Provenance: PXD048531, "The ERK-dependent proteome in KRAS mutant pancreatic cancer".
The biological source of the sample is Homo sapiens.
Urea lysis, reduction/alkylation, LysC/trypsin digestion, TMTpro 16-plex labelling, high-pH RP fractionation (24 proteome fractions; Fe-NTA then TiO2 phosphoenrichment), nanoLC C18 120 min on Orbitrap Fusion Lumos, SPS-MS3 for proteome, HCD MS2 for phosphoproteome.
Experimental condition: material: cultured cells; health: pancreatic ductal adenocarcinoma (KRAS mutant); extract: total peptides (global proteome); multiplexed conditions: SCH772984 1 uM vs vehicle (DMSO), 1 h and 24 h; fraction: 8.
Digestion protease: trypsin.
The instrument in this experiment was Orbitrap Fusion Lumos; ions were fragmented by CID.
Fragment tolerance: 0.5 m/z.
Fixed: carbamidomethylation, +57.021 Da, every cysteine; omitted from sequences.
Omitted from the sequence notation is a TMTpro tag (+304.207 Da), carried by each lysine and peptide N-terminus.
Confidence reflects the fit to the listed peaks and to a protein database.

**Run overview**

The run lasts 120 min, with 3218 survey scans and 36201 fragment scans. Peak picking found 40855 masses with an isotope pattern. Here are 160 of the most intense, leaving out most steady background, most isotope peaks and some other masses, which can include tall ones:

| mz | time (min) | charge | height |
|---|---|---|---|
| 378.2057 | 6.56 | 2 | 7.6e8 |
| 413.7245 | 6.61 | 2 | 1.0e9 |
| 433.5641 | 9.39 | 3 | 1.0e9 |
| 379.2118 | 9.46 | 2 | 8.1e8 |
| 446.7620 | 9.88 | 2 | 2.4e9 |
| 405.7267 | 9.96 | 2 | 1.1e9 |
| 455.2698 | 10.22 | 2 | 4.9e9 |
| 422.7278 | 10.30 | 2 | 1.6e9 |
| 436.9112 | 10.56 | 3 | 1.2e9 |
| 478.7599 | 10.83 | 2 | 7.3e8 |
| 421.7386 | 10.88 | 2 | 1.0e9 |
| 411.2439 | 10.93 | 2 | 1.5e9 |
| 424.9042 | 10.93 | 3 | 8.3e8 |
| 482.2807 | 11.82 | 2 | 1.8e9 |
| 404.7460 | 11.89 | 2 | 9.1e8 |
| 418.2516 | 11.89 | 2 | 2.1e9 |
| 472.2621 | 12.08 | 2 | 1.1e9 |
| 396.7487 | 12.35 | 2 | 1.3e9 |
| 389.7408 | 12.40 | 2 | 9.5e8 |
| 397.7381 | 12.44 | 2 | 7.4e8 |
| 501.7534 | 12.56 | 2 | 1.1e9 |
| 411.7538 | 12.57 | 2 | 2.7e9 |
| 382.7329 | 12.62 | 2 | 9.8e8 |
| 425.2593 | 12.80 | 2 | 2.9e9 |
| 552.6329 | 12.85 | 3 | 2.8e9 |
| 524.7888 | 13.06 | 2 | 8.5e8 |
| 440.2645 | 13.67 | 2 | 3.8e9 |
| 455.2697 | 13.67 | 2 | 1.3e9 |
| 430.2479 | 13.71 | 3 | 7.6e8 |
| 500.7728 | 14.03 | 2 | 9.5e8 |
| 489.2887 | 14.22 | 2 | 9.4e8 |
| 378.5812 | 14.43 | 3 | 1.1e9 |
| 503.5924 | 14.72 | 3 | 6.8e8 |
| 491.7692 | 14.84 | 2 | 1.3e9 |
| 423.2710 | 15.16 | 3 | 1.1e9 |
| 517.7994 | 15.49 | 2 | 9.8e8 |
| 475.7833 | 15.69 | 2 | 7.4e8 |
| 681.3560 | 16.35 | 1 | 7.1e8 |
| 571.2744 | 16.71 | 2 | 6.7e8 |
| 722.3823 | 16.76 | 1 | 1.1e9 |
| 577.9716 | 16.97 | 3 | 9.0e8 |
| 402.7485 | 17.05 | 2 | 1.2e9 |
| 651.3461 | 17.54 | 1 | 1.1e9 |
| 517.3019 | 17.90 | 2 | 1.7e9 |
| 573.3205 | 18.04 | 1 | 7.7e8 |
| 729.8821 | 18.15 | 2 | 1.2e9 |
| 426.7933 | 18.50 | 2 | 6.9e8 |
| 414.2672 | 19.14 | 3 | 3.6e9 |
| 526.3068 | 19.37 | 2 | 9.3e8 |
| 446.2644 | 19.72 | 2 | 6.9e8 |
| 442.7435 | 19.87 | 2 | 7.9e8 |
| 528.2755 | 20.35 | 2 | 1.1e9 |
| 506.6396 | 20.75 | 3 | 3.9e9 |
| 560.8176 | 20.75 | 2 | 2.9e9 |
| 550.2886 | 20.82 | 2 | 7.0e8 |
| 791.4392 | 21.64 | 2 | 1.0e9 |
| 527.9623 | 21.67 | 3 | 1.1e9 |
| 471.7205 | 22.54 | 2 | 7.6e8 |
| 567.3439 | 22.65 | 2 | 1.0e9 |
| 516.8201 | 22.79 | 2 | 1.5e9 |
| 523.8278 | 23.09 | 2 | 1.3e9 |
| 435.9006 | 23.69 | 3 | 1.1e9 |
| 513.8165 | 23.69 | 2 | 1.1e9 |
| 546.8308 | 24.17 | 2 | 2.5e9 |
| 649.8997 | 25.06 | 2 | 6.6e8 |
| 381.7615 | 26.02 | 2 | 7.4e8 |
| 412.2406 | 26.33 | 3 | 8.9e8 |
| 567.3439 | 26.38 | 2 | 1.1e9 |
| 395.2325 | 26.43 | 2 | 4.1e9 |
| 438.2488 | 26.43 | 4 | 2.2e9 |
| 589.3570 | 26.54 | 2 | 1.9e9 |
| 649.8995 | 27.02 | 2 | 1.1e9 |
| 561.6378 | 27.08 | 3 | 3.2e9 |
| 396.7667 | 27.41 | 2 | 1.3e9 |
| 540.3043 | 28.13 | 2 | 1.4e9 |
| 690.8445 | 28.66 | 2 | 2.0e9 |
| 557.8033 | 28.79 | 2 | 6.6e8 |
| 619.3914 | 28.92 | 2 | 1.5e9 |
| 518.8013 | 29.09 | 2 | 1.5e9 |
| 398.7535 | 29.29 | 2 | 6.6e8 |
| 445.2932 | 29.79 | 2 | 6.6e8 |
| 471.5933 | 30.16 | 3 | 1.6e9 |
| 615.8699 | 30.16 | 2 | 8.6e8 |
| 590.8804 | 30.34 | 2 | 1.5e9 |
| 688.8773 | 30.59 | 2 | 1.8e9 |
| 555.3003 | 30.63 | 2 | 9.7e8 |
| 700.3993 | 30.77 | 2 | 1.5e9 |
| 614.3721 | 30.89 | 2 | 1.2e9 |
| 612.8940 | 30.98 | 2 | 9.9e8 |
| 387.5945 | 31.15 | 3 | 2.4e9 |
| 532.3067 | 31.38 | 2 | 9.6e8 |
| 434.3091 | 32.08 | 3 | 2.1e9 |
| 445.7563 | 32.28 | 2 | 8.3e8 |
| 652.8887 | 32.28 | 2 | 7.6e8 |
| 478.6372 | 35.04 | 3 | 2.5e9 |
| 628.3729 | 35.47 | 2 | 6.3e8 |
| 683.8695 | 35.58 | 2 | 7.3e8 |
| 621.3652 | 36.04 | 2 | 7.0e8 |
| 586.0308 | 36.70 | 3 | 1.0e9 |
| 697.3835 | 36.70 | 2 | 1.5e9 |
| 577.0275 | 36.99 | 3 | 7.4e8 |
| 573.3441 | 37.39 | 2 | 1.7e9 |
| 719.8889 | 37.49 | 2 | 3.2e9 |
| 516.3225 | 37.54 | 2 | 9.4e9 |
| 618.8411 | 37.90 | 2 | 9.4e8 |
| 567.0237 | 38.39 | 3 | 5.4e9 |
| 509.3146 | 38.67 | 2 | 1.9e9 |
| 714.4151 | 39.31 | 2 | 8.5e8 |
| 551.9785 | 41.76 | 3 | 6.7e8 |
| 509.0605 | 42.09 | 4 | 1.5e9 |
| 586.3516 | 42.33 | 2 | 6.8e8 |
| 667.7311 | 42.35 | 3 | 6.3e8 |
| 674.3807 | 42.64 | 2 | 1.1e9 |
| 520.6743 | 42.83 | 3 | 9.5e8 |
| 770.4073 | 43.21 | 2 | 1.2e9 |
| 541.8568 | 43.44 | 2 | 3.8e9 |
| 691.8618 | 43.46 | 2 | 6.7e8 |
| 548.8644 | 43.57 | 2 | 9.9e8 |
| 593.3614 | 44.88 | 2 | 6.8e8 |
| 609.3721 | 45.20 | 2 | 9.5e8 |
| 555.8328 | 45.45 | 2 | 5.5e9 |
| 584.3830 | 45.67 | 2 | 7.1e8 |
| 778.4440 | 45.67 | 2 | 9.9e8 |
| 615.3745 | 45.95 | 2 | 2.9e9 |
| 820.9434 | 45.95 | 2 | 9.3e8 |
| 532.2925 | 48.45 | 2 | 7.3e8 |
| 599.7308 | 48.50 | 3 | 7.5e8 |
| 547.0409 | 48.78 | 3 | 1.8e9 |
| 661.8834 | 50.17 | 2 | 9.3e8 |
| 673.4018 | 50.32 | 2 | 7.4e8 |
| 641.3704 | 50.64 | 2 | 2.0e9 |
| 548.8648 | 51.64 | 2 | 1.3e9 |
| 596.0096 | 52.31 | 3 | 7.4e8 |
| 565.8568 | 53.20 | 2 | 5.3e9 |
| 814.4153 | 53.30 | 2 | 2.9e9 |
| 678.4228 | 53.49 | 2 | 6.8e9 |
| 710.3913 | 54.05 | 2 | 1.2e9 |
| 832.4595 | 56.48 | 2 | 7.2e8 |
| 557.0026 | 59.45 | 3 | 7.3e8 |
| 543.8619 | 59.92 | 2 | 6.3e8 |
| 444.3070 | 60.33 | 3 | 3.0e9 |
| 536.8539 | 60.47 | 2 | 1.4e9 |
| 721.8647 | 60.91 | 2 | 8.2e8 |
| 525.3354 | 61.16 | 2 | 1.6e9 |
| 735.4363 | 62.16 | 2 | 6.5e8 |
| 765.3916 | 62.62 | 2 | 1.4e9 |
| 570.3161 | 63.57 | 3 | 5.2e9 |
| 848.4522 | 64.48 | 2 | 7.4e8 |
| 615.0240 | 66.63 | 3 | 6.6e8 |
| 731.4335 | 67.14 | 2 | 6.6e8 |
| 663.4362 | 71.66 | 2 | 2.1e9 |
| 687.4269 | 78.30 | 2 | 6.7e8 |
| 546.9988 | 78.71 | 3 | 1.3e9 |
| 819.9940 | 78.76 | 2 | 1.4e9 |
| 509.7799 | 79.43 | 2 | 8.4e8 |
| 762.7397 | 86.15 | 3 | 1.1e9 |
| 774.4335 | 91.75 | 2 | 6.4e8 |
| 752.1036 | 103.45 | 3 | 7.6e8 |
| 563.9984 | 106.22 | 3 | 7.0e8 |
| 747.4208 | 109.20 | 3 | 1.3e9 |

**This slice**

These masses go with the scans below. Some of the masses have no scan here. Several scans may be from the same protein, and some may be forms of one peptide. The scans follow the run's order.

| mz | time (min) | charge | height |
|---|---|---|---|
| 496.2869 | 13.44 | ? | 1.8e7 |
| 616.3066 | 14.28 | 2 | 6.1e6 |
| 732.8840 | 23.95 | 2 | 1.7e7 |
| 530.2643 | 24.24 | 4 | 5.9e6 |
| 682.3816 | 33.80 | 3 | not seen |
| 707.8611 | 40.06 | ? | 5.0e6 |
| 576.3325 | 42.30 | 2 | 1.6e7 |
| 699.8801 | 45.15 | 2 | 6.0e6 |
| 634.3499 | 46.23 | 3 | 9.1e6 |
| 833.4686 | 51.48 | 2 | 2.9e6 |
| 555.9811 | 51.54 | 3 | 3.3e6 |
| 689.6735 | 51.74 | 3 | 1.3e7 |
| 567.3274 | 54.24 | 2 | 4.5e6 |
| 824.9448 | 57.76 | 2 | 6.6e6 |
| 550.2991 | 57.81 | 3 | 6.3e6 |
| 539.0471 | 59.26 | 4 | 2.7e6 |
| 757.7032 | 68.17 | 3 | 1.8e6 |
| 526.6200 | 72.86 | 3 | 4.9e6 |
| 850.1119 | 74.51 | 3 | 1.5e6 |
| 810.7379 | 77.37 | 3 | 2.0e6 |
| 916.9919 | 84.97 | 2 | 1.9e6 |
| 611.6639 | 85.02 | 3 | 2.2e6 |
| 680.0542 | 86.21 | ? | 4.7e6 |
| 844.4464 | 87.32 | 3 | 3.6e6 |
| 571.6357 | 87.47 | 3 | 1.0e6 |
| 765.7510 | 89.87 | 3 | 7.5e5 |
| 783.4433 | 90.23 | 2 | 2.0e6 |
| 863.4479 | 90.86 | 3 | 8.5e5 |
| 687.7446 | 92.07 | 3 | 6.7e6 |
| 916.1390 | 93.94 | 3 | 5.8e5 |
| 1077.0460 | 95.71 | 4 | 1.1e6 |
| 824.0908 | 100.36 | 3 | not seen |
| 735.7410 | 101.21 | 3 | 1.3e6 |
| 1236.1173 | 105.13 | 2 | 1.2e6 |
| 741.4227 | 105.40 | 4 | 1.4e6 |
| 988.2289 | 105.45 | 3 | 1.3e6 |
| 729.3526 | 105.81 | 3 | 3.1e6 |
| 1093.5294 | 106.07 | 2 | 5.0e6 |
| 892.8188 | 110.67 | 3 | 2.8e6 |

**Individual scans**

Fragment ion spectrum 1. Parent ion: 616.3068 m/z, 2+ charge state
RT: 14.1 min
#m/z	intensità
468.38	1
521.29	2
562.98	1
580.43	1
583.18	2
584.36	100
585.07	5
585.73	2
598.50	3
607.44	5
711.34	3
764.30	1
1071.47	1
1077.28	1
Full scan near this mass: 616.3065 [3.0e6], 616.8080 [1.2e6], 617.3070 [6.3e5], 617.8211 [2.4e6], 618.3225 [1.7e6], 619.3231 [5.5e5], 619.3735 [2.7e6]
Identified fragments:
ion	m/z
b1	468.38
y4	521.29
precursor-H2O²⁺	607.44
b4	711.34
Leading candidate: YGGEAQM[+15.9949]R
Confidence in the match: fairly high
Protein: Nuclear pore complex protein Nup155 (NUP155, O75694)

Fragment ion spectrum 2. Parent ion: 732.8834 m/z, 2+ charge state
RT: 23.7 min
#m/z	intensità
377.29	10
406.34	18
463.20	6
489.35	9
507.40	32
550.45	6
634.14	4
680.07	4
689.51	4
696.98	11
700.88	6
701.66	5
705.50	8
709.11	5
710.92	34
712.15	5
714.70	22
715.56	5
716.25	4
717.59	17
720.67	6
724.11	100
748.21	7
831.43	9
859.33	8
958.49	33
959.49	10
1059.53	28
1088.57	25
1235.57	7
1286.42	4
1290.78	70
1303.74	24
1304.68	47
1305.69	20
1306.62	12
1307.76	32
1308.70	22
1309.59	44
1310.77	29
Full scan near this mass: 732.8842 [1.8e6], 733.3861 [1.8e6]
Identified fragments:
ion	m/z
y3	377.29
b1	406.34
b2-H2O	489.35
b2	507.40
y5	634.14
a4	689.51
b4	717.59
precursor-H2O²⁺	724.11
y6	748.21
b5	831.43
y8	958.49
y9	1059.53
b7	1088.57
b9	1290.78
Leading candidate: TTPLNQESDR
Confidence in the match: high
Protein: Exportin-7 (XPO7, Q9UIA9)

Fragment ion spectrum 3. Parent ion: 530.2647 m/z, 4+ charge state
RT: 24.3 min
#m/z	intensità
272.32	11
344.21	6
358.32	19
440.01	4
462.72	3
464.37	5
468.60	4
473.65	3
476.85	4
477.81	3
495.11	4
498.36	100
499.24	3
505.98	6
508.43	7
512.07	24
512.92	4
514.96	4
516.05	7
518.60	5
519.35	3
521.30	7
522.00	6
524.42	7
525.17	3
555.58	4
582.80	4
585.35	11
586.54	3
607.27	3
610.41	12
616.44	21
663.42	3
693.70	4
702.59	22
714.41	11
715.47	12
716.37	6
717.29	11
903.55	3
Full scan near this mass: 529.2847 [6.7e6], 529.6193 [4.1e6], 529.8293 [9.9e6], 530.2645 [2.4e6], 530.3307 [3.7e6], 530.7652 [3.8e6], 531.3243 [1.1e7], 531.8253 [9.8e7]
Identified fragments:
ion	m/z
y2	272.32
b3²⁺	358.32
b11³⁺	512.07
b2	555.58
y5	585.35
y5 13C	586.54
b14³⁺	616.44
y13²⁺	702.59
b3	715.47
b3 13C	716.37
Leading candidate: LHCPAAPEHTDPSEPR
Confidence in the match: fairly high
Protein: PAS domain-containing serine/threonine-protein kinase (PASK, Q96RG2)

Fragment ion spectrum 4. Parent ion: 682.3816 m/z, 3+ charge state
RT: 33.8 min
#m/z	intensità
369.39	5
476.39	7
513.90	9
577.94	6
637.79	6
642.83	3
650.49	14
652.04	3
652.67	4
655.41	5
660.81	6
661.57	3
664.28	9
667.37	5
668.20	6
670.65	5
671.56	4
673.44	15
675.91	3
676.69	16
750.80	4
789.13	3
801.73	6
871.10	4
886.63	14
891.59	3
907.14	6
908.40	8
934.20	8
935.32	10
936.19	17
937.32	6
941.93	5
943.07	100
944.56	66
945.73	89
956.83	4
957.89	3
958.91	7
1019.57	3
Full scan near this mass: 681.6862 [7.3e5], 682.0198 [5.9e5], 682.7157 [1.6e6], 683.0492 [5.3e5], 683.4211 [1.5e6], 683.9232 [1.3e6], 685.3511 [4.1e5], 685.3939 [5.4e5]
Identified fragments:
ion	m/z
b1²⁺	369.39
b3²⁺	513.90
b4²⁺	577.94
precursor-H2O³⁺	676.69
b11²⁺	886.63
y9	891.59
b12²⁺	936.19
y10	1019.57
Leading candidate: KCEQSTSATLGVR
Confidence in the match: fairly high
Protein: Inositol hexakisphosphate kinase 1 (IP6K1, Q92551)

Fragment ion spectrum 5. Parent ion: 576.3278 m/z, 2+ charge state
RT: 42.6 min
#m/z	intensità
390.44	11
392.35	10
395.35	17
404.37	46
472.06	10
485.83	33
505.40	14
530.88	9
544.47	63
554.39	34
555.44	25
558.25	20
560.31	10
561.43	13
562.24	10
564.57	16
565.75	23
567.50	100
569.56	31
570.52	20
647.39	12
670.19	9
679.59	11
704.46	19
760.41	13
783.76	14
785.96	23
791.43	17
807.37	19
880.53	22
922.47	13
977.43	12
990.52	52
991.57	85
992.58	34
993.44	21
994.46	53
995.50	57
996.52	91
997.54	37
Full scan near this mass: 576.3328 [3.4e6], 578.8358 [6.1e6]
Identified fragments:
ion	m/z
b1	392.35
b2	505.40
b3-H2O or y4-H2O	558.25
precursor-H2O²⁺	567.50
y5	647.39
b4	704.46
y6	760.41
b5	791.43
b6	977.43
Leading candidate: SLAQSWR
Confidence in the match: fairly high
Protein: Regulatory-associated protein of mTOR (RPTOR, Q8N122)

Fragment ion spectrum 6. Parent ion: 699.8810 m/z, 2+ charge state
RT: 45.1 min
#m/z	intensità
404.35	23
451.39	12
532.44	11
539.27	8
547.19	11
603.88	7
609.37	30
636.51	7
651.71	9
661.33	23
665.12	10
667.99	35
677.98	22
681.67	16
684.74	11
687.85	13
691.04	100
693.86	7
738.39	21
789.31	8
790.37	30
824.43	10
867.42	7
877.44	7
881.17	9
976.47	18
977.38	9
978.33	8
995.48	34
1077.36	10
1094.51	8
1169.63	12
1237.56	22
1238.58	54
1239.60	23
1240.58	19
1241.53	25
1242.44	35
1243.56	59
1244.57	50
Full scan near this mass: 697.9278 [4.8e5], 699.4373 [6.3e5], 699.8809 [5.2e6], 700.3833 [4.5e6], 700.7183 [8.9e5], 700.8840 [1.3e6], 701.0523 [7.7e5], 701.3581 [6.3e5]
Identified fragments:
ion	m/z
b1	404.35
b2	532.44
y5	609.37
b3	661.33
precursor-H2O²⁺	691.04
y6	738.39
b4	790.37
y7	867.42
b5	877.44
b6	976.47
b6 13C	977.38
y8	995.48
b7	1077.36
Leading candidate: VQEESVTFR
Confidence in the match: high
Protein: Cell cycle checkpoint protein RAD1 (RAD1, O60671)

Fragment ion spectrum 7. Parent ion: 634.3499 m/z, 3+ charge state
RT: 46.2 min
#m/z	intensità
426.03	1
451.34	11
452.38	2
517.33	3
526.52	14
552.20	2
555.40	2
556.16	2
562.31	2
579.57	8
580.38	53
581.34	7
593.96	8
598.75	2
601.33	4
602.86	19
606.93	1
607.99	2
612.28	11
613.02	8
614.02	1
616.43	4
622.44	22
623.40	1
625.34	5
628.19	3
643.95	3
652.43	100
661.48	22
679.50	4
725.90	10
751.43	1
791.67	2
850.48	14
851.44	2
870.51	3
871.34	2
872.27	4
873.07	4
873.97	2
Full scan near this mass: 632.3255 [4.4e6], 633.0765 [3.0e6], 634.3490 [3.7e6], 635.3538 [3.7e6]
Identified fragments:
ion	m/z
y1	451.34
y1 13C	452.38
y7²⁺	526.52
y2	580.38
y2 13C	581.34
b9-H2O²⁺	602.86
b9²⁺	612.28
b3	622.44
b3 13C	623.40
b10-H2O²⁺	652.43
b10²⁺ or y3-H2O	661.48
y3	679.50
b11²⁺	725.90
b5	850.48
b5 13C	851.44
Leading candidate: DTTEVPSSTVEK
Confidence in the match: high
Protein: Transcription intermediary factor 1-alpha (TRIM24, O15164)

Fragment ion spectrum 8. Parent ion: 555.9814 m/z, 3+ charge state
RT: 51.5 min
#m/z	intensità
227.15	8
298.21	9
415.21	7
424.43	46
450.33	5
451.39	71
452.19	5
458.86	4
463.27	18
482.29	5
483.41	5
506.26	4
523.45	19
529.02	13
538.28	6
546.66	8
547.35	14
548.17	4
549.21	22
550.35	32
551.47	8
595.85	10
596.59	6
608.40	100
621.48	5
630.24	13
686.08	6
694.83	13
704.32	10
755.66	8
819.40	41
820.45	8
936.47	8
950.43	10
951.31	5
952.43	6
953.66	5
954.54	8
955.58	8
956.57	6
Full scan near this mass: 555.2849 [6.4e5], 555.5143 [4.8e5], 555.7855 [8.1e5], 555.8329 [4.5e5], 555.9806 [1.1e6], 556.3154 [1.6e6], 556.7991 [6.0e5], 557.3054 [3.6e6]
Identified fragments:
ion	m/z
y5-H2O²⁺	415.21
y5²⁺	424.43
y1	451.39
y1 13C	452.19
b6²⁺	458.86
b7²⁺	523.45
y7²⁺	538.28
y2	550.35
y2 13C	551.47
y8²⁺	595.85
b9²⁺	608.40
y3	621.48
b4	704.32
b5	819.40
b5 13C	820.45
Leading candidate: GNDIDPEAVK
Confidence in the match: high
Protein: Hepatocyte growth factor receptor (MET, P08581)

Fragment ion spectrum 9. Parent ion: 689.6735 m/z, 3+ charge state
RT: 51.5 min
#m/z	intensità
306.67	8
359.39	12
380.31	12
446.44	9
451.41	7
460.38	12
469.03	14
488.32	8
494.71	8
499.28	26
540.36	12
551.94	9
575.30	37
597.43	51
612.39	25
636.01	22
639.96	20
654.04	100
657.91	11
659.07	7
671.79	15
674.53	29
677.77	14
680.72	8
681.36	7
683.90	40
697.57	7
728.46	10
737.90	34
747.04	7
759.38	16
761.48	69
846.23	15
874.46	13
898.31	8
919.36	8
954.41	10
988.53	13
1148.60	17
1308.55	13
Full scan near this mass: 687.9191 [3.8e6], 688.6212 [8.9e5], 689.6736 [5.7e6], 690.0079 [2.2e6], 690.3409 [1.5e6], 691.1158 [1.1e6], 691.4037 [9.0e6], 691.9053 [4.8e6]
Identified fragments:
ion	m/z
b3²⁺	306.67
y3	359.39
b4²⁺	380.31
b5-H2O²⁺	451.41
b5²⁺	460.38
y4	488.32
y9²⁺	494.71
b2	499.28
b6²⁺	540.36
y5	575.30
b7²⁺	597.43
b3	612.39
b8²⁺	654.04
y6	674.53
precursor-H2O³⁺	683.90
b9²⁺	697.57
y12²⁺	728.46
b10-H2O²⁺	737.90
b10²⁺	747.04
b4	759.38
y7	761.48
y8	874.46
b13²⁺	898.31
b5	919.36
y9	988.53
y10	1148.60
y11	1308.55
Leading candidate: GHIFCCNLSVSESPR
Confidence in the match: high
Protein: Pleckstrin homology domain-containing family G member 2 (PLEKHG2, Q9H7P9)

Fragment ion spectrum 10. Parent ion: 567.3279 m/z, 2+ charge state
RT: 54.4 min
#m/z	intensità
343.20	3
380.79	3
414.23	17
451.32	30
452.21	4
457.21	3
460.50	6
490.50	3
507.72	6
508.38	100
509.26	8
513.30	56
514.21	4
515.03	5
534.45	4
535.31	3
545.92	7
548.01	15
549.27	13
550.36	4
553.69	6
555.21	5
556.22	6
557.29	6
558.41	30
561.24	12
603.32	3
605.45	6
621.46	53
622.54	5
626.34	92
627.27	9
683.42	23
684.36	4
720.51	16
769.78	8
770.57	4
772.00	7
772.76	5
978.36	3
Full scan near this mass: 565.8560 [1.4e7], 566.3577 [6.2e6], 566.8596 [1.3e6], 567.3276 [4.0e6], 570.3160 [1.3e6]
Identified fragments: none made
Leading candidate: unassigned

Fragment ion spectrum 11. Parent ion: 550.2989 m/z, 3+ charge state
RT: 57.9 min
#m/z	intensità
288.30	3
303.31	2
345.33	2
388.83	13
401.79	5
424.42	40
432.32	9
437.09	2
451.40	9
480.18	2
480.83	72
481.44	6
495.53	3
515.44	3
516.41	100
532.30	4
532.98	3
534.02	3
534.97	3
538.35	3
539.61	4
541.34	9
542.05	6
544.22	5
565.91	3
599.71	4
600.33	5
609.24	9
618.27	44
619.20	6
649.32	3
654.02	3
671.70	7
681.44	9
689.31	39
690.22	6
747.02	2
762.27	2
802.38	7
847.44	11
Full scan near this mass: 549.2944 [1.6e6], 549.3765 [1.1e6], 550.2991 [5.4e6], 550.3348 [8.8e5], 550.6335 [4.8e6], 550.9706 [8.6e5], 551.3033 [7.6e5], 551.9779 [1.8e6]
Identified fragments:
ion	m/z
y2	303.31
y6²⁺	345.33
b5²⁺	388.83
y7²⁺	401.79
b6²⁺	424.42
y3	432.32
b7²⁺	480.83
b8²⁺	516.41
b10²⁺	609.24
y5	618.27
y5 13C	619.20
y6	689.31
y6 13C	690.22
y7	802.38
b6	847.44
Leading candidate: ASLEAAIADAEQR
Confidence in the match: high
Protein: Keratin, type II cytoskeletal 8 (KRT8, P05787) (or a close relative)

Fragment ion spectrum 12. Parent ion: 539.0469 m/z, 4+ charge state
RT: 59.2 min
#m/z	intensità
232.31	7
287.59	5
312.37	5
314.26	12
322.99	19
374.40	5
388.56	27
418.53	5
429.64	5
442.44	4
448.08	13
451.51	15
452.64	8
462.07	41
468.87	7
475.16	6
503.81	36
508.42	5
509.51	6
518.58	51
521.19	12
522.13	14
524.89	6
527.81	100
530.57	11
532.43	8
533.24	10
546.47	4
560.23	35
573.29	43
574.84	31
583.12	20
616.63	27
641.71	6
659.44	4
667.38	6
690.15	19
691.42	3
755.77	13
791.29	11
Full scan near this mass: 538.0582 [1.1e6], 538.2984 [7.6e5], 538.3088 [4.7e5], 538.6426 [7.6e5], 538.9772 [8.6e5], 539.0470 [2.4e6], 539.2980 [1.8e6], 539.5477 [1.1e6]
Identified fragments:
ion	m/z
y2	232.31
b3²⁺	322.99
b4²⁺	388.56
b1	442.44
b5²⁺	462.07
b6²⁺	518.58
b8³⁺	527.81
y7²⁺ or b9³⁺	560.23
y5	573.29
b7²⁺	574.84
y8²⁺	616.63
y9²⁺	690.15
y10²⁺	755.77
b8²⁺	791.29
Leading candidate: HSDMFLLKPEDGR
Confidence in the match: high
Protein: Kelch domain-containing protein 4 (KLHDC4, Q8TBB5)

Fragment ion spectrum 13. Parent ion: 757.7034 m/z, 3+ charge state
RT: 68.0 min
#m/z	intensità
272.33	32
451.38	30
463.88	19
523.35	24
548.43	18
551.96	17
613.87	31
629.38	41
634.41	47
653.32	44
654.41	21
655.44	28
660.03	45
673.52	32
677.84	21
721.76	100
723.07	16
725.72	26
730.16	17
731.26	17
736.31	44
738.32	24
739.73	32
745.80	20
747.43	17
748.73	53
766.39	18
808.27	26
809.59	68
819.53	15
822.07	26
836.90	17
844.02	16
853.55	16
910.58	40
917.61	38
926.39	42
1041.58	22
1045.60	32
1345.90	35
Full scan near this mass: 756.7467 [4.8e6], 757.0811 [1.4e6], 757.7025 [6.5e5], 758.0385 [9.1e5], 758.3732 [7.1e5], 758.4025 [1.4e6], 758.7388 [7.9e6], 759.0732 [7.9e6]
Identified fragments:
ion	m/z
y2	272.33
y9²⁺	463.88
b6²⁺	523.35
b7²⁺	551.96
y12²⁺	613.87
y6	629.38
b3	634.41
b9²⁺	673.52
y13²⁺	677.84
b10²⁺	721.76
b11-H2O²⁺	748.73
y15²⁺	819.53
b12²⁺	822.07
b5	917.61
y9	926.39
y10	1041.58
b6	1045.60
b9	1345.90
Leading candidate: TLDPWQGQDPAEGGQDPR
Confidence in the match: fairly high
Protein: PAS domain-containing serine/threonine-protein kinase (PASK, Q96RG2)

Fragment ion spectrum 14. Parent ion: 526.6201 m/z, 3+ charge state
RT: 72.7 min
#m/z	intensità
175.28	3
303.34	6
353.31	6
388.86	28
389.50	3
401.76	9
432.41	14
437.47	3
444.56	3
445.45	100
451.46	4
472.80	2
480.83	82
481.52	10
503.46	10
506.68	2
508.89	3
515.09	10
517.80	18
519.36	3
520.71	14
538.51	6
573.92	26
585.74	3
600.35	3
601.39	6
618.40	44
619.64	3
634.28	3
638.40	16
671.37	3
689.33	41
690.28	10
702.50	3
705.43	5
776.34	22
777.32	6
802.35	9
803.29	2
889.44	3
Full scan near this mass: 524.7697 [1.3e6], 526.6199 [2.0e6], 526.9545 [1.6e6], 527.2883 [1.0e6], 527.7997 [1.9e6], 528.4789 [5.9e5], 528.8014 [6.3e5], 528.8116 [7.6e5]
Compared with scan 11, this peptide measures about 71.04 Da lighter. Shared peaks include that scan's y2, y3, y5, y6, y7 and y7²⁺. Moved by the same mass, divided by the ion's charge: that scan's b6 to 776.34 (b5 here), b6²⁺ to 388.86 (b5²⁺ here), b7²⁺ to 445.45 (b6²⁺ here), b8²⁺ to 480.83 (b7²⁺ here), b10²⁺ to 573.92 (b9²⁺ here).
Identified fragments:
ion	m/z
y1	175.28
y2	303.34
b5²⁺	388.86
y7²⁺	401.76
y3	432.41
y8²⁺	437.47
b6²⁺	445.45
y9²⁺	472.80
b7²⁺	480.83
y4	503.46
precursor-H2O³⁺	520.71
b8²⁺	538.51
b9²⁺	573.92
y5-H2O	600.35
y5-NH3	601.39
y5	618.40
b3	634.28
b10²⁺	638.40
y6-H2O	671.37
y6	689.33
y6 13C	690.28
b11²⁺	702.50
b4	705.43
b5	776.34
b5 13C	777.32
y7	802.35
y7 13C	803.29
b6	889.44
Leading candidate: SLEAAIADAEQR
Confidence in the match: high
Protein: Keratin, type II cytoskeletal 8 (KRT8, P05787) (or a close relative)

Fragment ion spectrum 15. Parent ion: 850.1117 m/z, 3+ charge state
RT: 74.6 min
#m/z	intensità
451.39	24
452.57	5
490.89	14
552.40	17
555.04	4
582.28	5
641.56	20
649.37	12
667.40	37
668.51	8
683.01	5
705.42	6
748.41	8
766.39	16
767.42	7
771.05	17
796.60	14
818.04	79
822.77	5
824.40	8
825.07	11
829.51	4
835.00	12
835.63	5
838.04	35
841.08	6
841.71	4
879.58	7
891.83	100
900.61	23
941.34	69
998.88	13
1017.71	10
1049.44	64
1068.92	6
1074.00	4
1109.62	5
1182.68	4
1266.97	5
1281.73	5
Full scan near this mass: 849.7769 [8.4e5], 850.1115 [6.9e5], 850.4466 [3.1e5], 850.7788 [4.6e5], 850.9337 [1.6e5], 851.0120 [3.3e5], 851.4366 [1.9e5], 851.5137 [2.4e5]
Identified fragments:
ion	m/z
y1	451.39
y1 13C	452.57
y2	552.40
b3	582.28
b11²⁺	641.56
y3-H2O	649.37
y3	667.40
y3 13C	668.51
b12²⁺	705.42
y4-H2O	748.41
y4	766.39
y4 13C	767.42
b13²⁺	771.05
y12²⁺	824.40
b14²⁺	835.00
y5	879.58
b15²⁺	891.83
b7	900.61
b16²⁺	941.34
b17²⁺	998.88
b18²⁺	1049.44
b10	1182.68
b11	1281.73
Leading candidate: GGYGGGM[+15.9949]PANVQMQLVDTK isolated at M+1
Confidence in the match: high
Protein: CDC42 small effector protein 2 (CDC42SE2, Q9NRR3)

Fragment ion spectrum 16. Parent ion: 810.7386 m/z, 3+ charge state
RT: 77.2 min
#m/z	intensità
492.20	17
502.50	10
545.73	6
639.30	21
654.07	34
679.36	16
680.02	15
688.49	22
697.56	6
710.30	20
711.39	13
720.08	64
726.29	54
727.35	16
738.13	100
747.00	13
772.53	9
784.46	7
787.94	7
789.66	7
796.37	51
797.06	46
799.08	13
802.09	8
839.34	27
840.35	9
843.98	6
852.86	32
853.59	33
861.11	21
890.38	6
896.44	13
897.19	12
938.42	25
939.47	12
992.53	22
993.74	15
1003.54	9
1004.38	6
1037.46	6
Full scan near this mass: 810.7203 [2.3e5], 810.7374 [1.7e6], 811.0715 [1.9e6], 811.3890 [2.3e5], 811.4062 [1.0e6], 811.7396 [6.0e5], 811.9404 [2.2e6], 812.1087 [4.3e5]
Identified fragments:
ion	m/z
y4	492.20
y5	639.30
b9²⁺	654.07
b10-H2O²⁺	688.49
b10²⁺	697.56
y6	726.29
y6 13C	727.35
b11-H2O²⁺	738.13
b11²⁺	747.00
b12²⁺	796.37
y7	839.34
y7 13C	840.35
b13-H2O²⁺	843.98
b13²⁺	852.86
b5	890.38
b14²⁺	896.44
y8	938.42
y8 13C	939.47
b6	1003.54
b6 13C	1004.38
y9	1037.46
Leading candidate: ELQSQISDTSVVLSM[+15.9949]DN[+0.9840]SR
Confidence in the match: medium
Protein: Keratin, type II cytoskeletal 8 (KRT8, P05787) (or a close relative), if the peptide is right

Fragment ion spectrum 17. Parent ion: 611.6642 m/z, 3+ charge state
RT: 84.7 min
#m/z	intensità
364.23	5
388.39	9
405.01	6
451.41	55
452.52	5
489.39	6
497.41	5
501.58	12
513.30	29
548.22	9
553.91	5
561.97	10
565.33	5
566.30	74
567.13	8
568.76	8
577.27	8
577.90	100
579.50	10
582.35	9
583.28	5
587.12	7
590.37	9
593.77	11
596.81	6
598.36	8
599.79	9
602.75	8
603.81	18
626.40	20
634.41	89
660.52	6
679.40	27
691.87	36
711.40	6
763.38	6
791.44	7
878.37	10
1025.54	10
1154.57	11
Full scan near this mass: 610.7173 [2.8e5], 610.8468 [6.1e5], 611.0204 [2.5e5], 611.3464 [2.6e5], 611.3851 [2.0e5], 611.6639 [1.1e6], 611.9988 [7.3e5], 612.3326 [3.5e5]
Identified fragments:
ion	m/z
a1	364.23
y1	451.41
y1 13C	452.52
b6²⁺	513.30
y2	566.30
y2 13C	567.13
b7-H2O²⁺	568.76
b7²⁺	577.90
b3 or b8²⁺	634.41
y3	679.40
b9²⁺	691.87
b4	763.38
y4-NH3	791.44
b5	878.37
b6	1025.54
b7	1154.57
Leading candidate: SELEDFELDK
Confidence in the match: high
Protein: Fanconi anemia group I protein (FANCI, Q9NVI1)

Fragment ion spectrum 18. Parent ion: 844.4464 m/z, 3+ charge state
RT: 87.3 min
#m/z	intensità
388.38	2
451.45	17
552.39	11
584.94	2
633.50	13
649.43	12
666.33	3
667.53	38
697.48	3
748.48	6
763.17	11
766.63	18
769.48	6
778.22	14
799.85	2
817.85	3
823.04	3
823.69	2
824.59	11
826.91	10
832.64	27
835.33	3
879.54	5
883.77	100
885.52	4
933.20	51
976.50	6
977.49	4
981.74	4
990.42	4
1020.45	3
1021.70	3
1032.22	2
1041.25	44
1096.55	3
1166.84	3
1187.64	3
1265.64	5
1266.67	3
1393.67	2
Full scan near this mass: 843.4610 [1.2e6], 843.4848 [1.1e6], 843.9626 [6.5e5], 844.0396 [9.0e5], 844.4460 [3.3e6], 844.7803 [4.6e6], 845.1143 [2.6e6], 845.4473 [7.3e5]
Identified fragments:
ion	m/z
y1	451.45
y2	552.39
b11²⁺	633.50
y3-H2O	649.43
y3	667.53
b12²⁺	697.48
y4-H2O	748.48
b13²⁺	763.17
y4	766.63
y12²⁺	824.59
b14²⁺	826.91
y5	879.54
b15²⁺	883.77
b16²⁺	933.20
b18-H2O²⁺	1032.22
b18²⁺	1041.25
b10	1166.84
b11	1265.64
b12	1393.67
Leading candidate: GGYGGGMPANVQMQLVDTK
Confidence in the match: high
Protein: CDC42 small effector protein 2 (CDC42SE2, Q9NRR3)

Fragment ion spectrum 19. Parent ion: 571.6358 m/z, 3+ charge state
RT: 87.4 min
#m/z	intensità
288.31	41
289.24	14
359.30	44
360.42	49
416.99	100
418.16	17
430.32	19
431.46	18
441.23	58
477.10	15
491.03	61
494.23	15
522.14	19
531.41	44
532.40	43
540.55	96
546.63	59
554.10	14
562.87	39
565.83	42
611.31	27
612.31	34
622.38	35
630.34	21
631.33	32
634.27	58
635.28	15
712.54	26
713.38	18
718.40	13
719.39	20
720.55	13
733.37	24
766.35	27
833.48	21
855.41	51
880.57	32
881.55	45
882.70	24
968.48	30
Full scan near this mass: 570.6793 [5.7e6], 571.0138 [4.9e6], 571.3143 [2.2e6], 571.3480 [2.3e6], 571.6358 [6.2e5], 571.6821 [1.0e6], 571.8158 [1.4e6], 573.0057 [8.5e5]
Identified fragments:
ion	m/z
b7²⁺	491.03
b8-H2O²⁺	531.41
b8²⁺	540.55
y10²⁺	546.63
precursor-H2O³⁺	565.83
b3	622.38
y5	634.27
y5 13C	635.28
b11²⁺	712.54
b4	719.39
y6	733.37
b6	833.48
y7	880.57
Leading candidate: LGFPGGFVDTQDR
Confidence in the match: high
Protein: U8 snoRNA-decapping enzyme (NUDT16, Q96DE0)

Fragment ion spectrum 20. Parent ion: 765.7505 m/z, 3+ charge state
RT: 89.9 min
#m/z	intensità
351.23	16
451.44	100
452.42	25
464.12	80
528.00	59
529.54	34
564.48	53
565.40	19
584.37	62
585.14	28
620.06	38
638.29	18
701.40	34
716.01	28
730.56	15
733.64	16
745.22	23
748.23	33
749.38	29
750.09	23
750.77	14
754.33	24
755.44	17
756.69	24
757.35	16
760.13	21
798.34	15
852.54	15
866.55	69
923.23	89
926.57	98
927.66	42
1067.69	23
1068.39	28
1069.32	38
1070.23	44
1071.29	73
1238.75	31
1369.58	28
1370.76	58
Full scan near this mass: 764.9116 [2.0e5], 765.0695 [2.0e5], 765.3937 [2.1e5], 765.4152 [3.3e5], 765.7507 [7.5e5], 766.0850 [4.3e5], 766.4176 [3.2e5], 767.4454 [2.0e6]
Identified fragments:
ion	m/z
y3²⁺	351.23
y1	451.44
y5²⁺ or b4²⁺	464.12
b5²⁺	528.00
y6²⁺	529.54
y2	564.48
y2 13C	565.40
b6²⁺	584.37
b7²⁺	620.06
b2	638.29
y3	701.40
precursor-H2O³⁺	760.13
b3 or b10²⁺	798.34
b11²⁺	866.55
b12²⁺	923.23
y5 or b4	926.57
b7	1238.75
b8 or y9	1369.58
Leading candidate: FWCQQLAMPQHIK
Confidence in the match: high
Protein: E3 ubiquitin-protein ligase Itchy homolog (ITCH, Q96J02)

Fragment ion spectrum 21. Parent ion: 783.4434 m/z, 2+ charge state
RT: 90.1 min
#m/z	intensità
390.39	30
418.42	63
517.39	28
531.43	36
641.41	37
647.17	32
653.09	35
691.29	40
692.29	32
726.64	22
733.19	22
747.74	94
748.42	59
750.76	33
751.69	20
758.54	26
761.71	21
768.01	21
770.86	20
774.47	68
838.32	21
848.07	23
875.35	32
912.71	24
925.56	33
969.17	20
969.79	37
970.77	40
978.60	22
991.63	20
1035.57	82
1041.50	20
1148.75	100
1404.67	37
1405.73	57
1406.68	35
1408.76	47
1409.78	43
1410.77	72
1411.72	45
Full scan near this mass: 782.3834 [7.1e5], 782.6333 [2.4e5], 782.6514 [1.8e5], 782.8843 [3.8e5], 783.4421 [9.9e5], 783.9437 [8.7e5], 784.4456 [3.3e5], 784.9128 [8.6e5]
Identified fragments:
ion	m/z
a1	390.39
b1	418.42
b2	531.43
y6	641.41
precursor-H2O²⁺	774.47
y8	875.35
b5	925.56
y9	1035.57
y10	1148.75
Leading candidate: LLCFSPALQGR
Confidence in the match: high
Protein: Codanin-1 (CDAN1, Q8IWY9)

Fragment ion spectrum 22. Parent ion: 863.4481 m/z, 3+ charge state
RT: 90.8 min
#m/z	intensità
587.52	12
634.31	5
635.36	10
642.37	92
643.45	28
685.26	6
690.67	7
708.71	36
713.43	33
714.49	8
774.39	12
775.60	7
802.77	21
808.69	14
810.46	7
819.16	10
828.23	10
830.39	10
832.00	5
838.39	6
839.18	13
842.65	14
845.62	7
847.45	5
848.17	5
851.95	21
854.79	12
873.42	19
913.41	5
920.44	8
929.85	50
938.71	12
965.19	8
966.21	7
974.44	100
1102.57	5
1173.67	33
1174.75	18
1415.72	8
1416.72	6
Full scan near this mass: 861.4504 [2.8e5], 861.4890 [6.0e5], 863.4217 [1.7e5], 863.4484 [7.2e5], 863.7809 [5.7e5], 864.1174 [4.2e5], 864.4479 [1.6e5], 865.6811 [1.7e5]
Identified fragments:
ion	m/z
b9²⁺	587.52
y5	642.37
y5 13C	643.45
y12²⁺	708.71
y6	713.43
y6 13C	714.49
b12²⁺	774.39
y15²⁺	830.39
b13²⁺	838.39
a5	845.62
b15²⁺	938.71
b16-H2O²⁺	965.19
b16²⁺	974.44
b8	1102.57
b9	1173.67
b9 13C	1174.75
y12	1415.72
y12 13C	1416.72
Leading candidate: QQQLAGN[+0.9840]GAPFEESLAPLQER
Confidence in the match: fairly high
Protein: Signal transducer and activator of transcription 6 (STAT6, P42226)

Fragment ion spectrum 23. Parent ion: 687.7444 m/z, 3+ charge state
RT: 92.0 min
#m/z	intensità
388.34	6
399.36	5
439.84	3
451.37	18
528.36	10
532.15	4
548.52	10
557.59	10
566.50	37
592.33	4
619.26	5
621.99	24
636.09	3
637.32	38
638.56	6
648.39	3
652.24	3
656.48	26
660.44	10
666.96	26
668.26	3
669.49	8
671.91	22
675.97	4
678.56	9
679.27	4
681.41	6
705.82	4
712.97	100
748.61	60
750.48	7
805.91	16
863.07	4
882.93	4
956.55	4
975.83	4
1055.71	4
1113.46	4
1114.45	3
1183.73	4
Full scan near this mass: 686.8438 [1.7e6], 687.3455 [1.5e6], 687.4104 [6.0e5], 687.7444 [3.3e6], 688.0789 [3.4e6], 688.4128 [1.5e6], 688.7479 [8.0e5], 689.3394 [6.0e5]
Identified fragments:
ion	m/z
y5²⁺	439.84
y1	451.37
b7²⁺	528.36
y2	566.50
b8²⁺	592.33
y3	637.32
b9²⁺	656.48
b3	660.44
b10²⁺	712.97
b11²⁺	748.61
y4	750.48
b12²⁺	805.91
b6	956.55
b7	1055.71
b8	1183.73
Leading candidate: LLEPAQVQQLADK
Confidence in the match: high
Protein: Xyloside xylosyltransferase 1 (XXYLT1, Q8NBI6)

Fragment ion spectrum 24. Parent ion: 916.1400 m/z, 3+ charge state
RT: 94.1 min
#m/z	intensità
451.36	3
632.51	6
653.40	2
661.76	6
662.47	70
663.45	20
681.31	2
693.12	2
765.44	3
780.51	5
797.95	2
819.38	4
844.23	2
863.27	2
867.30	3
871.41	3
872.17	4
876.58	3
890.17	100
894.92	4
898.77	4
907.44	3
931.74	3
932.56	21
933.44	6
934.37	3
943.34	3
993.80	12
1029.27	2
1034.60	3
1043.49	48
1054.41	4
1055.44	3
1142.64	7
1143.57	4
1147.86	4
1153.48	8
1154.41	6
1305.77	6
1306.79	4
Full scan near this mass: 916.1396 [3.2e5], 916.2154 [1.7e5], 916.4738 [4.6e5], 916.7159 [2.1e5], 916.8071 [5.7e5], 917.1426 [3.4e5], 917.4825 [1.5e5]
Identified fragments:
ion	m/z
y1	451.36
y3	662.47
y3 13C	663.45
b11²⁺	797.95
b4	819.38
y5	876.58
b5	932.56
b5 13C	933.44
b14²⁺	993.80
y15²⁺	1029.27
b15²⁺	1043.49
b7	1142.64
b7 13C	1143.57
b8	1305.77
b8 13C	1306.79
Leading candidate: QQEELPIYSSDFEDVPNK
Confidence in the match: fairly high
Protein: Histone-lysine N-methyltransferase SETD2 (SETD2, Q9BYW2)

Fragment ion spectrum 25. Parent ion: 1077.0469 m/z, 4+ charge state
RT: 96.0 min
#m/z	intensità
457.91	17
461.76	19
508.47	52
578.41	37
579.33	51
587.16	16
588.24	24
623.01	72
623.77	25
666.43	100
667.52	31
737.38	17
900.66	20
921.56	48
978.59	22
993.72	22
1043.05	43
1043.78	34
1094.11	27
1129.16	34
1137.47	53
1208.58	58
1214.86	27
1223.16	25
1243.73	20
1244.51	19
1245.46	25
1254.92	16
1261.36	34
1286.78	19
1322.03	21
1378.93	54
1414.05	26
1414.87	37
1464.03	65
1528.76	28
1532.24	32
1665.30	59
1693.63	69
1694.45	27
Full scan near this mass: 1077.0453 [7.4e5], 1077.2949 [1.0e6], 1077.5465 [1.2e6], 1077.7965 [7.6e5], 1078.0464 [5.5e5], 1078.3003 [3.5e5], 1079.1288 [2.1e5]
Identified fragments:
ion	m/z
b7²⁺	457.91
y7²⁺	461.76
y2	508.47
y3	579.33
b10²⁺	587.16
b11²⁺	623.01
y4	666.43
y4 13C	667.52
y5	737.38
b16²⁺	900.66
y7	921.56
y8	978.59
b18²⁺	993.72
b19²⁺	1043.05
b21²⁺	1137.47
b25²⁺	1322.03
b27²⁺	1414.05
Leading candidate: GHGDTAASTAAPLSEEGEVTSGLQALAVEDTGGPSASAGK
Confidence in the match: fairly high
Protein: PAXIP1-associated glutamate-rich protein 1 (PAGR1, Q9BTK6)

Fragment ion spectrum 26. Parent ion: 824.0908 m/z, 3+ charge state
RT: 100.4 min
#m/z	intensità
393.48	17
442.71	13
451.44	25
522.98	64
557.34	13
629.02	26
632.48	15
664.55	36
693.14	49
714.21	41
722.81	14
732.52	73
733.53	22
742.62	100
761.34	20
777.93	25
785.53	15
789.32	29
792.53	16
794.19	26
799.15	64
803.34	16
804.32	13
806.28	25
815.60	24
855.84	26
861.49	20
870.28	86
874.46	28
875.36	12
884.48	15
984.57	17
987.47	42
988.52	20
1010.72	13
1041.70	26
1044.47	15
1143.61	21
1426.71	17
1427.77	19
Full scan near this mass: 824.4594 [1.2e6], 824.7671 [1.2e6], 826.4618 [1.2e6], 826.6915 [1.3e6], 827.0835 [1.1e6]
Identified fragments:
ion	m/z
b4²⁺	393.48
b5²⁺	442.71
b6²⁺	522.98
b2	557.34
b8²⁺	629.02
y5	632.48
b9²⁺	664.55
b10²⁺	693.14
y13²⁺	714.21
b11²⁺	742.62
y6	761.34
y14²⁺	794.19
b12²⁺	799.15
b13²⁺	855.84
y7	874.46
y7 13C	875.36
b5	884.48
b15²⁺	984.57
y8	987.47
y8 13C	988.52
b6	1044.47
y10	1143.61
y13	1426.71
y13 13C	1427.77
Leading candidate: DHVEVCPDAGVIIEELSQR
Confidence in the match: high
Protein: Protein arginine methyltransferase NDUFAF7, mitochondrial (NDUFAF7, Q7L592)

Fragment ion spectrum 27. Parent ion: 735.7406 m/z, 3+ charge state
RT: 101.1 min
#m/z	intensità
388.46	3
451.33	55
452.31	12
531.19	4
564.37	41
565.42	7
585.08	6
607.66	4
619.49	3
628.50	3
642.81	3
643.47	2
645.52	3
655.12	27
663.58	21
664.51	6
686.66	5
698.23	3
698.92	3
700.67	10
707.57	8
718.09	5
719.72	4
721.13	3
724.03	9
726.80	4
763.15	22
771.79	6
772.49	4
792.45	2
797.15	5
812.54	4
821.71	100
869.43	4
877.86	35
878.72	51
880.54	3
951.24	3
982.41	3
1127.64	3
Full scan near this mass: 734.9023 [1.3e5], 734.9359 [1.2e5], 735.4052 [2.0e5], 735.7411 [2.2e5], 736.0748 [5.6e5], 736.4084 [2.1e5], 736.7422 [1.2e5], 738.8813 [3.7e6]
Identified fragments:
ion	m/z
y1	451.33
y1 13C	452.31
y2	564.37
y2 13C	565.42
b9²⁺	628.50
y3-H2O	645.52
b10-H2O²⁺	655.12
y3	663.58
y3 13C	664.51
b11²⁺	707.57
b12-H2O²⁺	763.15
y4	792.45
b13-H2O²⁺	812.54
b13²⁺	821.71
b14²⁺	877.86
b6	982.41
Leading candidate: TVQAFMEGSASEVLK
Confidence in the match: fairly high
Protein: Spermatogenesis-associated serine-rich protein 2 (SPATS2, Q86XZ4)

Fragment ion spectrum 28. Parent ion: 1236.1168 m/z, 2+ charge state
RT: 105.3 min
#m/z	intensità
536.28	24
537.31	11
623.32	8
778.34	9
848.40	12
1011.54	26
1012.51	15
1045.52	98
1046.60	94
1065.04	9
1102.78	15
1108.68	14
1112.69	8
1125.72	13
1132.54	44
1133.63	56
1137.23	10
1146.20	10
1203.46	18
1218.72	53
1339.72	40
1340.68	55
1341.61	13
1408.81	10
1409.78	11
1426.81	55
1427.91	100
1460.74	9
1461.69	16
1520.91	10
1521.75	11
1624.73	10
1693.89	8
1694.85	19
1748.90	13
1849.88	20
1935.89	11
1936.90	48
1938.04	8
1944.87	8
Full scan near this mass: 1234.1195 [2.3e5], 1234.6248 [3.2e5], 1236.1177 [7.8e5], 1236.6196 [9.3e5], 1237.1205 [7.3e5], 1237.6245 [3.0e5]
Identified fragments:
ion	m/z
y5	536.28
y5 13C	537.31
b9	1112.69
b12-H2O	1339.72
b13	1520.91
b13 13C	1521.75
b18	1935.89
Leading candidate: TTSGYAGGLSSAYGGLTSPGLSY
Confidence in the match: low
Protein: Keratin, type II cytoskeletal 8 (KRT8, P05787) (or a close relative), if the peptide is right

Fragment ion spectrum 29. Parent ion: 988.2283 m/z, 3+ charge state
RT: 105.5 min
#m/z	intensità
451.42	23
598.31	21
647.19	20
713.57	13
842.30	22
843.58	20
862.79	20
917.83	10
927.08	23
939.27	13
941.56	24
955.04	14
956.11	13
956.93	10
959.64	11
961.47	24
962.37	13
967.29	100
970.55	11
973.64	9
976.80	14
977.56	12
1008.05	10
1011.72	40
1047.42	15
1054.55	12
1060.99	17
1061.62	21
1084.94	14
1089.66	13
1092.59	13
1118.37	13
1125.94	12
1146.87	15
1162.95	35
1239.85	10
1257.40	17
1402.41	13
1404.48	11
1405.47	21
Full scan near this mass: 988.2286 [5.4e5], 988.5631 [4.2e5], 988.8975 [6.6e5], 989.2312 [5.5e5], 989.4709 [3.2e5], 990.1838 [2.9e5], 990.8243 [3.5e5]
Identified fragments:
ion	m/z
y1	451.42
y2	598.31
b6²⁺	647.19
y3	713.57
y4	842.30
b10²⁺	862.79
y5	941.56
b12²⁺	955.04
b13²⁺	1011.72
y6	1054.55
b14²⁺	1060.99
b4	1092.59
b15²⁺	1125.94
Leading candidate: LKLEAELGNM[+15.9949]QGLVEDFK
Confidence in the match: high
Protein: Keratin, type II cytoskeletal 8 (KRT8, P05787) (or a close relative)

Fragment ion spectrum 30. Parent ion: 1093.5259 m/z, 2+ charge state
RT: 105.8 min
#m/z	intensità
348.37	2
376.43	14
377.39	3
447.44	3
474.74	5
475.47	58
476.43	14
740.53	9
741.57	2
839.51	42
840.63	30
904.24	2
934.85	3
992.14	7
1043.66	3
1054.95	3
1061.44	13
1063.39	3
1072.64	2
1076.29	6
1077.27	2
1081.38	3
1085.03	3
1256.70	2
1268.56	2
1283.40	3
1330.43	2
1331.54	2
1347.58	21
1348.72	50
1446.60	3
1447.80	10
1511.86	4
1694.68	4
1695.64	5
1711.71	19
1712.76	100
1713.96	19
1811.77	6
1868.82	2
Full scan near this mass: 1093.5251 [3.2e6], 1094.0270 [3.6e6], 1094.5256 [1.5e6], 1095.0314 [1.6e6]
Identified fragments:
ion	m/z
a1	348.37
b1	376.43
b1 13C	377.39
b2	475.47
b2 13C	476.43
b5	740.53
b5 13C	741.57
b6	839.51
y11-NH3	1330.43
y11-NH3 13C	1331.54
y11	1347.58
y12	1446.60
y15-NH3	1694.68
y15-NH3 13C	1695.64
y15	1711.71
Leading candidate: AVPPAVPTDDGWDNQNW
Confidence in the match: fairly high
Protein: ADP-ribosylation factor GTPase-activating protein 1 (ARFGAP1, Q8N6T3)

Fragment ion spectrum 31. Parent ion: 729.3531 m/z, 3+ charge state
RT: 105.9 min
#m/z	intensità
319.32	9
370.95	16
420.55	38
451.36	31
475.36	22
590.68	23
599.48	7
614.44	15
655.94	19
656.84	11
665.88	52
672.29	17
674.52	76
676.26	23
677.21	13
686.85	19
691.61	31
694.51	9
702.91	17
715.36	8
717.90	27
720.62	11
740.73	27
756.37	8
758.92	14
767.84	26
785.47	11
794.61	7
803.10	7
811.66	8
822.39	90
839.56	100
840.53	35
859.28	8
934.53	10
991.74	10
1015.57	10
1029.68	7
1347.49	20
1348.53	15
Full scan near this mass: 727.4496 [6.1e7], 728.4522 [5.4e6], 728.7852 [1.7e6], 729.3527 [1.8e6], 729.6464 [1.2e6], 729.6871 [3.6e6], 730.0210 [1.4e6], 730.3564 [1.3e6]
The same neutral mass as scan 30, at another charge and at about the same time. The peaks in common include scan 30's b2, b6 and y11.
Identified fragments:
ion	m/z
y2	319.32
b5²⁺	370.95
b6²⁺	420.55
b2	475.36
y5	676.26
y5 13C	677.21
b12²⁺	756.37
b6	839.56
b6 13C	840.53
b15²⁺	934.53
b16²⁺	991.74
y11	1347.49
y11 13C	1348.53
Leading candidate: AVPPAVPTDDGWDNQNW
Confidence in the match: fairly high
Protein: ADP-ribosylation factor GTPase-activating protein 1 (ARFGAP1, Q8N6T3)

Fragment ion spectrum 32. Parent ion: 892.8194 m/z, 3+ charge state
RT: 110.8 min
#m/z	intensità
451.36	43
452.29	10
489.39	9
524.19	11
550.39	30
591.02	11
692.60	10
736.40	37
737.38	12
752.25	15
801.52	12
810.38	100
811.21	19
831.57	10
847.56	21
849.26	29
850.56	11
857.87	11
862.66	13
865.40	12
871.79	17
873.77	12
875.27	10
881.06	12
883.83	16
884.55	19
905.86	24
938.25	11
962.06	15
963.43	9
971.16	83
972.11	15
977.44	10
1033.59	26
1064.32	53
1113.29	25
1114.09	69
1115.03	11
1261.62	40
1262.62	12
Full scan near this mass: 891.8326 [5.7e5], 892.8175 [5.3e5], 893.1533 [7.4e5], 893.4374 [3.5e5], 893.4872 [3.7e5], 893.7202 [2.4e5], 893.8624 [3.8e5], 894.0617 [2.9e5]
Identified fragments:
ion	m/z
y1	451.36
y1 13C	452.29
y2	550.39
y3	736.40
y4-H2O	831.57
y11²⁺	850.56
b12²⁺	857.87
b5	862.66
b14-H2O²⁺	962.06
b14²⁺	971.16
b6	977.44
b15²⁺	1064.32
Leading candidate: DLESIDPEFYNSLIWVK
Confidence in the match: high
Protein: E3 ubiquitin-protein ligase Itchy homolog (ITCH, Q96J02)

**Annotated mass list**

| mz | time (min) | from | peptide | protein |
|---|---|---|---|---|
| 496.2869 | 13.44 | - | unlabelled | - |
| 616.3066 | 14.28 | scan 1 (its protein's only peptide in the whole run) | YGGEAQM[+15.9949]R | NUP155 (rests on one peptide) |
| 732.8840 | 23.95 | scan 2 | TTPLNQESDR | XPO7 |
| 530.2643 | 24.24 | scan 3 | LHCPAAPEHTDPSEPR | PASK |
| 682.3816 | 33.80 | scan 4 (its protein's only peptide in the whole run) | KCEQSTSATLGVR | IP6K1 (rests on one peptide) |
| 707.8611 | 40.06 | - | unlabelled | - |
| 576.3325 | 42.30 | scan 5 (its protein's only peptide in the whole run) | SLAQSWR | RPTOR (rests on one peptide) |
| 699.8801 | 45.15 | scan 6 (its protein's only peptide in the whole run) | VQEESVTFR | RAD1 (rests on one peptide) |
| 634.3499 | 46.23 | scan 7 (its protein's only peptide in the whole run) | DTTEVPSSTVEK | TRIM24 (rests on one peptide) |
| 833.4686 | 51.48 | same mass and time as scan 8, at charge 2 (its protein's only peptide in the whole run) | GNDIDPEAVK | MET (rests on one peptide) |
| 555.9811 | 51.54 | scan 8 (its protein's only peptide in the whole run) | GNDIDPEAVK | MET (rests on one peptide) |
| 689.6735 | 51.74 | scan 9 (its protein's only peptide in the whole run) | GHIFCCNLSVSESPR | PLEKHG2 (rests on one peptide) |
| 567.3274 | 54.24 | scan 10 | unlabelled | - |
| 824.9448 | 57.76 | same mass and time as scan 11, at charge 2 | ASLEAAIADAEQR | KRT8 (or a close relative) |
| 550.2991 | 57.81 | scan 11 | ASLEAAIADAEQR | KRT8 (or a close relative) |
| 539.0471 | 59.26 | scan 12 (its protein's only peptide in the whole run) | HSDMFLLKPEDGR | KLHDC4 (rests on one peptide) |
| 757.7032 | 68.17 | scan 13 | TLDPWQGQDPAEGGQDPR | PASK |
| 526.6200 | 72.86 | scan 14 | SLEAAIADAEQR | KRT8 (or a close relative) |
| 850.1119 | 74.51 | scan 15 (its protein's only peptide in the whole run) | GGYGGGM[+15.9949]PANVQMQLVDTK isolated at M+1 | CDC42SE2 (rests on one peptide) |
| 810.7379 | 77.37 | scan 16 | ELQSQISDTSVVLSM[+15.9949]DN[+0.9840]SR (uncertain) | KRT8 (or a close relative), if the peptide is right |
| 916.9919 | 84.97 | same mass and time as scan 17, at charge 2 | SELEDFELDK | FANCI |
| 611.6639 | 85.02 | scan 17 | SELEDFELDK | FANCI |
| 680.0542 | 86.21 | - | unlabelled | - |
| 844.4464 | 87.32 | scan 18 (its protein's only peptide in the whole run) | GGYGGGMPANVQMQLVDTK | CDC42SE2 (rests on one peptide) |
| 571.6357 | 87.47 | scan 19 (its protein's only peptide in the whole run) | LGFPGGFVDTQDR | NUDT16 (rests on one peptide) |
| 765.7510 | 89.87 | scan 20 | FWCQQLAMPQHIK | ITCH |
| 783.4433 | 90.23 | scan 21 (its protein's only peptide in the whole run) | LLCFSPALQGR | CDAN1 (rests on one peptide) |
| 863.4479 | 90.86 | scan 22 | QQQLAGN[+0.9840]GAPFEESLAPLQER | STAT6 |
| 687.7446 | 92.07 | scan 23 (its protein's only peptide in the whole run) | LLEPAQVQQLADK | XXYLT1 (rests on one peptide) |
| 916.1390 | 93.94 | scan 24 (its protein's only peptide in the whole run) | QQEELPIYSSDFEDVPNK | SETD2 (rests on one peptide) |
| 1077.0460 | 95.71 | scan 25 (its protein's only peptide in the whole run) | GHGDTAASTAAPLSEEGEVTSGLQALAVEDTGGPSASAGK | PAGR1 (rests on one peptide) |
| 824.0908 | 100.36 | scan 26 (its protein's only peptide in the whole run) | DHVEVCPDAGVIIEELSQR | NDUFAF7 (rests on one peptide) |
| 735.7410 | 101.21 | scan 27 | TVQAFMEGSASEVLK | SPATS2 |
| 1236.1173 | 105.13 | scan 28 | TTSGYAGGLSSAYGGLTSPGLSY (uncertain) | KRT8 (or a close relative), if the peptide is right |
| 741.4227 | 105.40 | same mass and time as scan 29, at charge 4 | LKLEAELGNM[+15.9949]QGLVEDFK | KRT8 (or a close relative) |
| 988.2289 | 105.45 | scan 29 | LKLEAELGNM[+15.9949]QGLVEDFK | KRT8 (or a close relative) |
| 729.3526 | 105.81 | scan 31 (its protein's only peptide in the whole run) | AVPPAVPTDDGWDNQNW | ARFGAP1 (rests on one peptide) |
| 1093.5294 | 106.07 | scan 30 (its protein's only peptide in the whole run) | AVPPAVPTDDGWDNQNW | ARFGAP1 (rests on one peptide) |
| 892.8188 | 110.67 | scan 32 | DLESIDPEFYNSLIWVK | ITCH |

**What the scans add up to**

- Scans 3 and 13: 2 peptides of PAS domain-containing serine/threonine-protein kinase (PASK, Q96RG2). These scans cover residues 87-102 and 421-438 of its 1323 residues.
- Scans 11, 14 and 29: 3 peptides of Keratin, type II cytoskeletal 8 (KRT8, P05787). These scans cover residues 159-176 and 329-341 of its 483 residues. Scans 16 and 28 may belong here too.
- Scans 20 and 32: 2 peptides of E3 ubiquitin-protein ligase Itchy homolog (ITCH, Q96J02). These scans cover residues 537-549 and 676-692 of its 903 residues.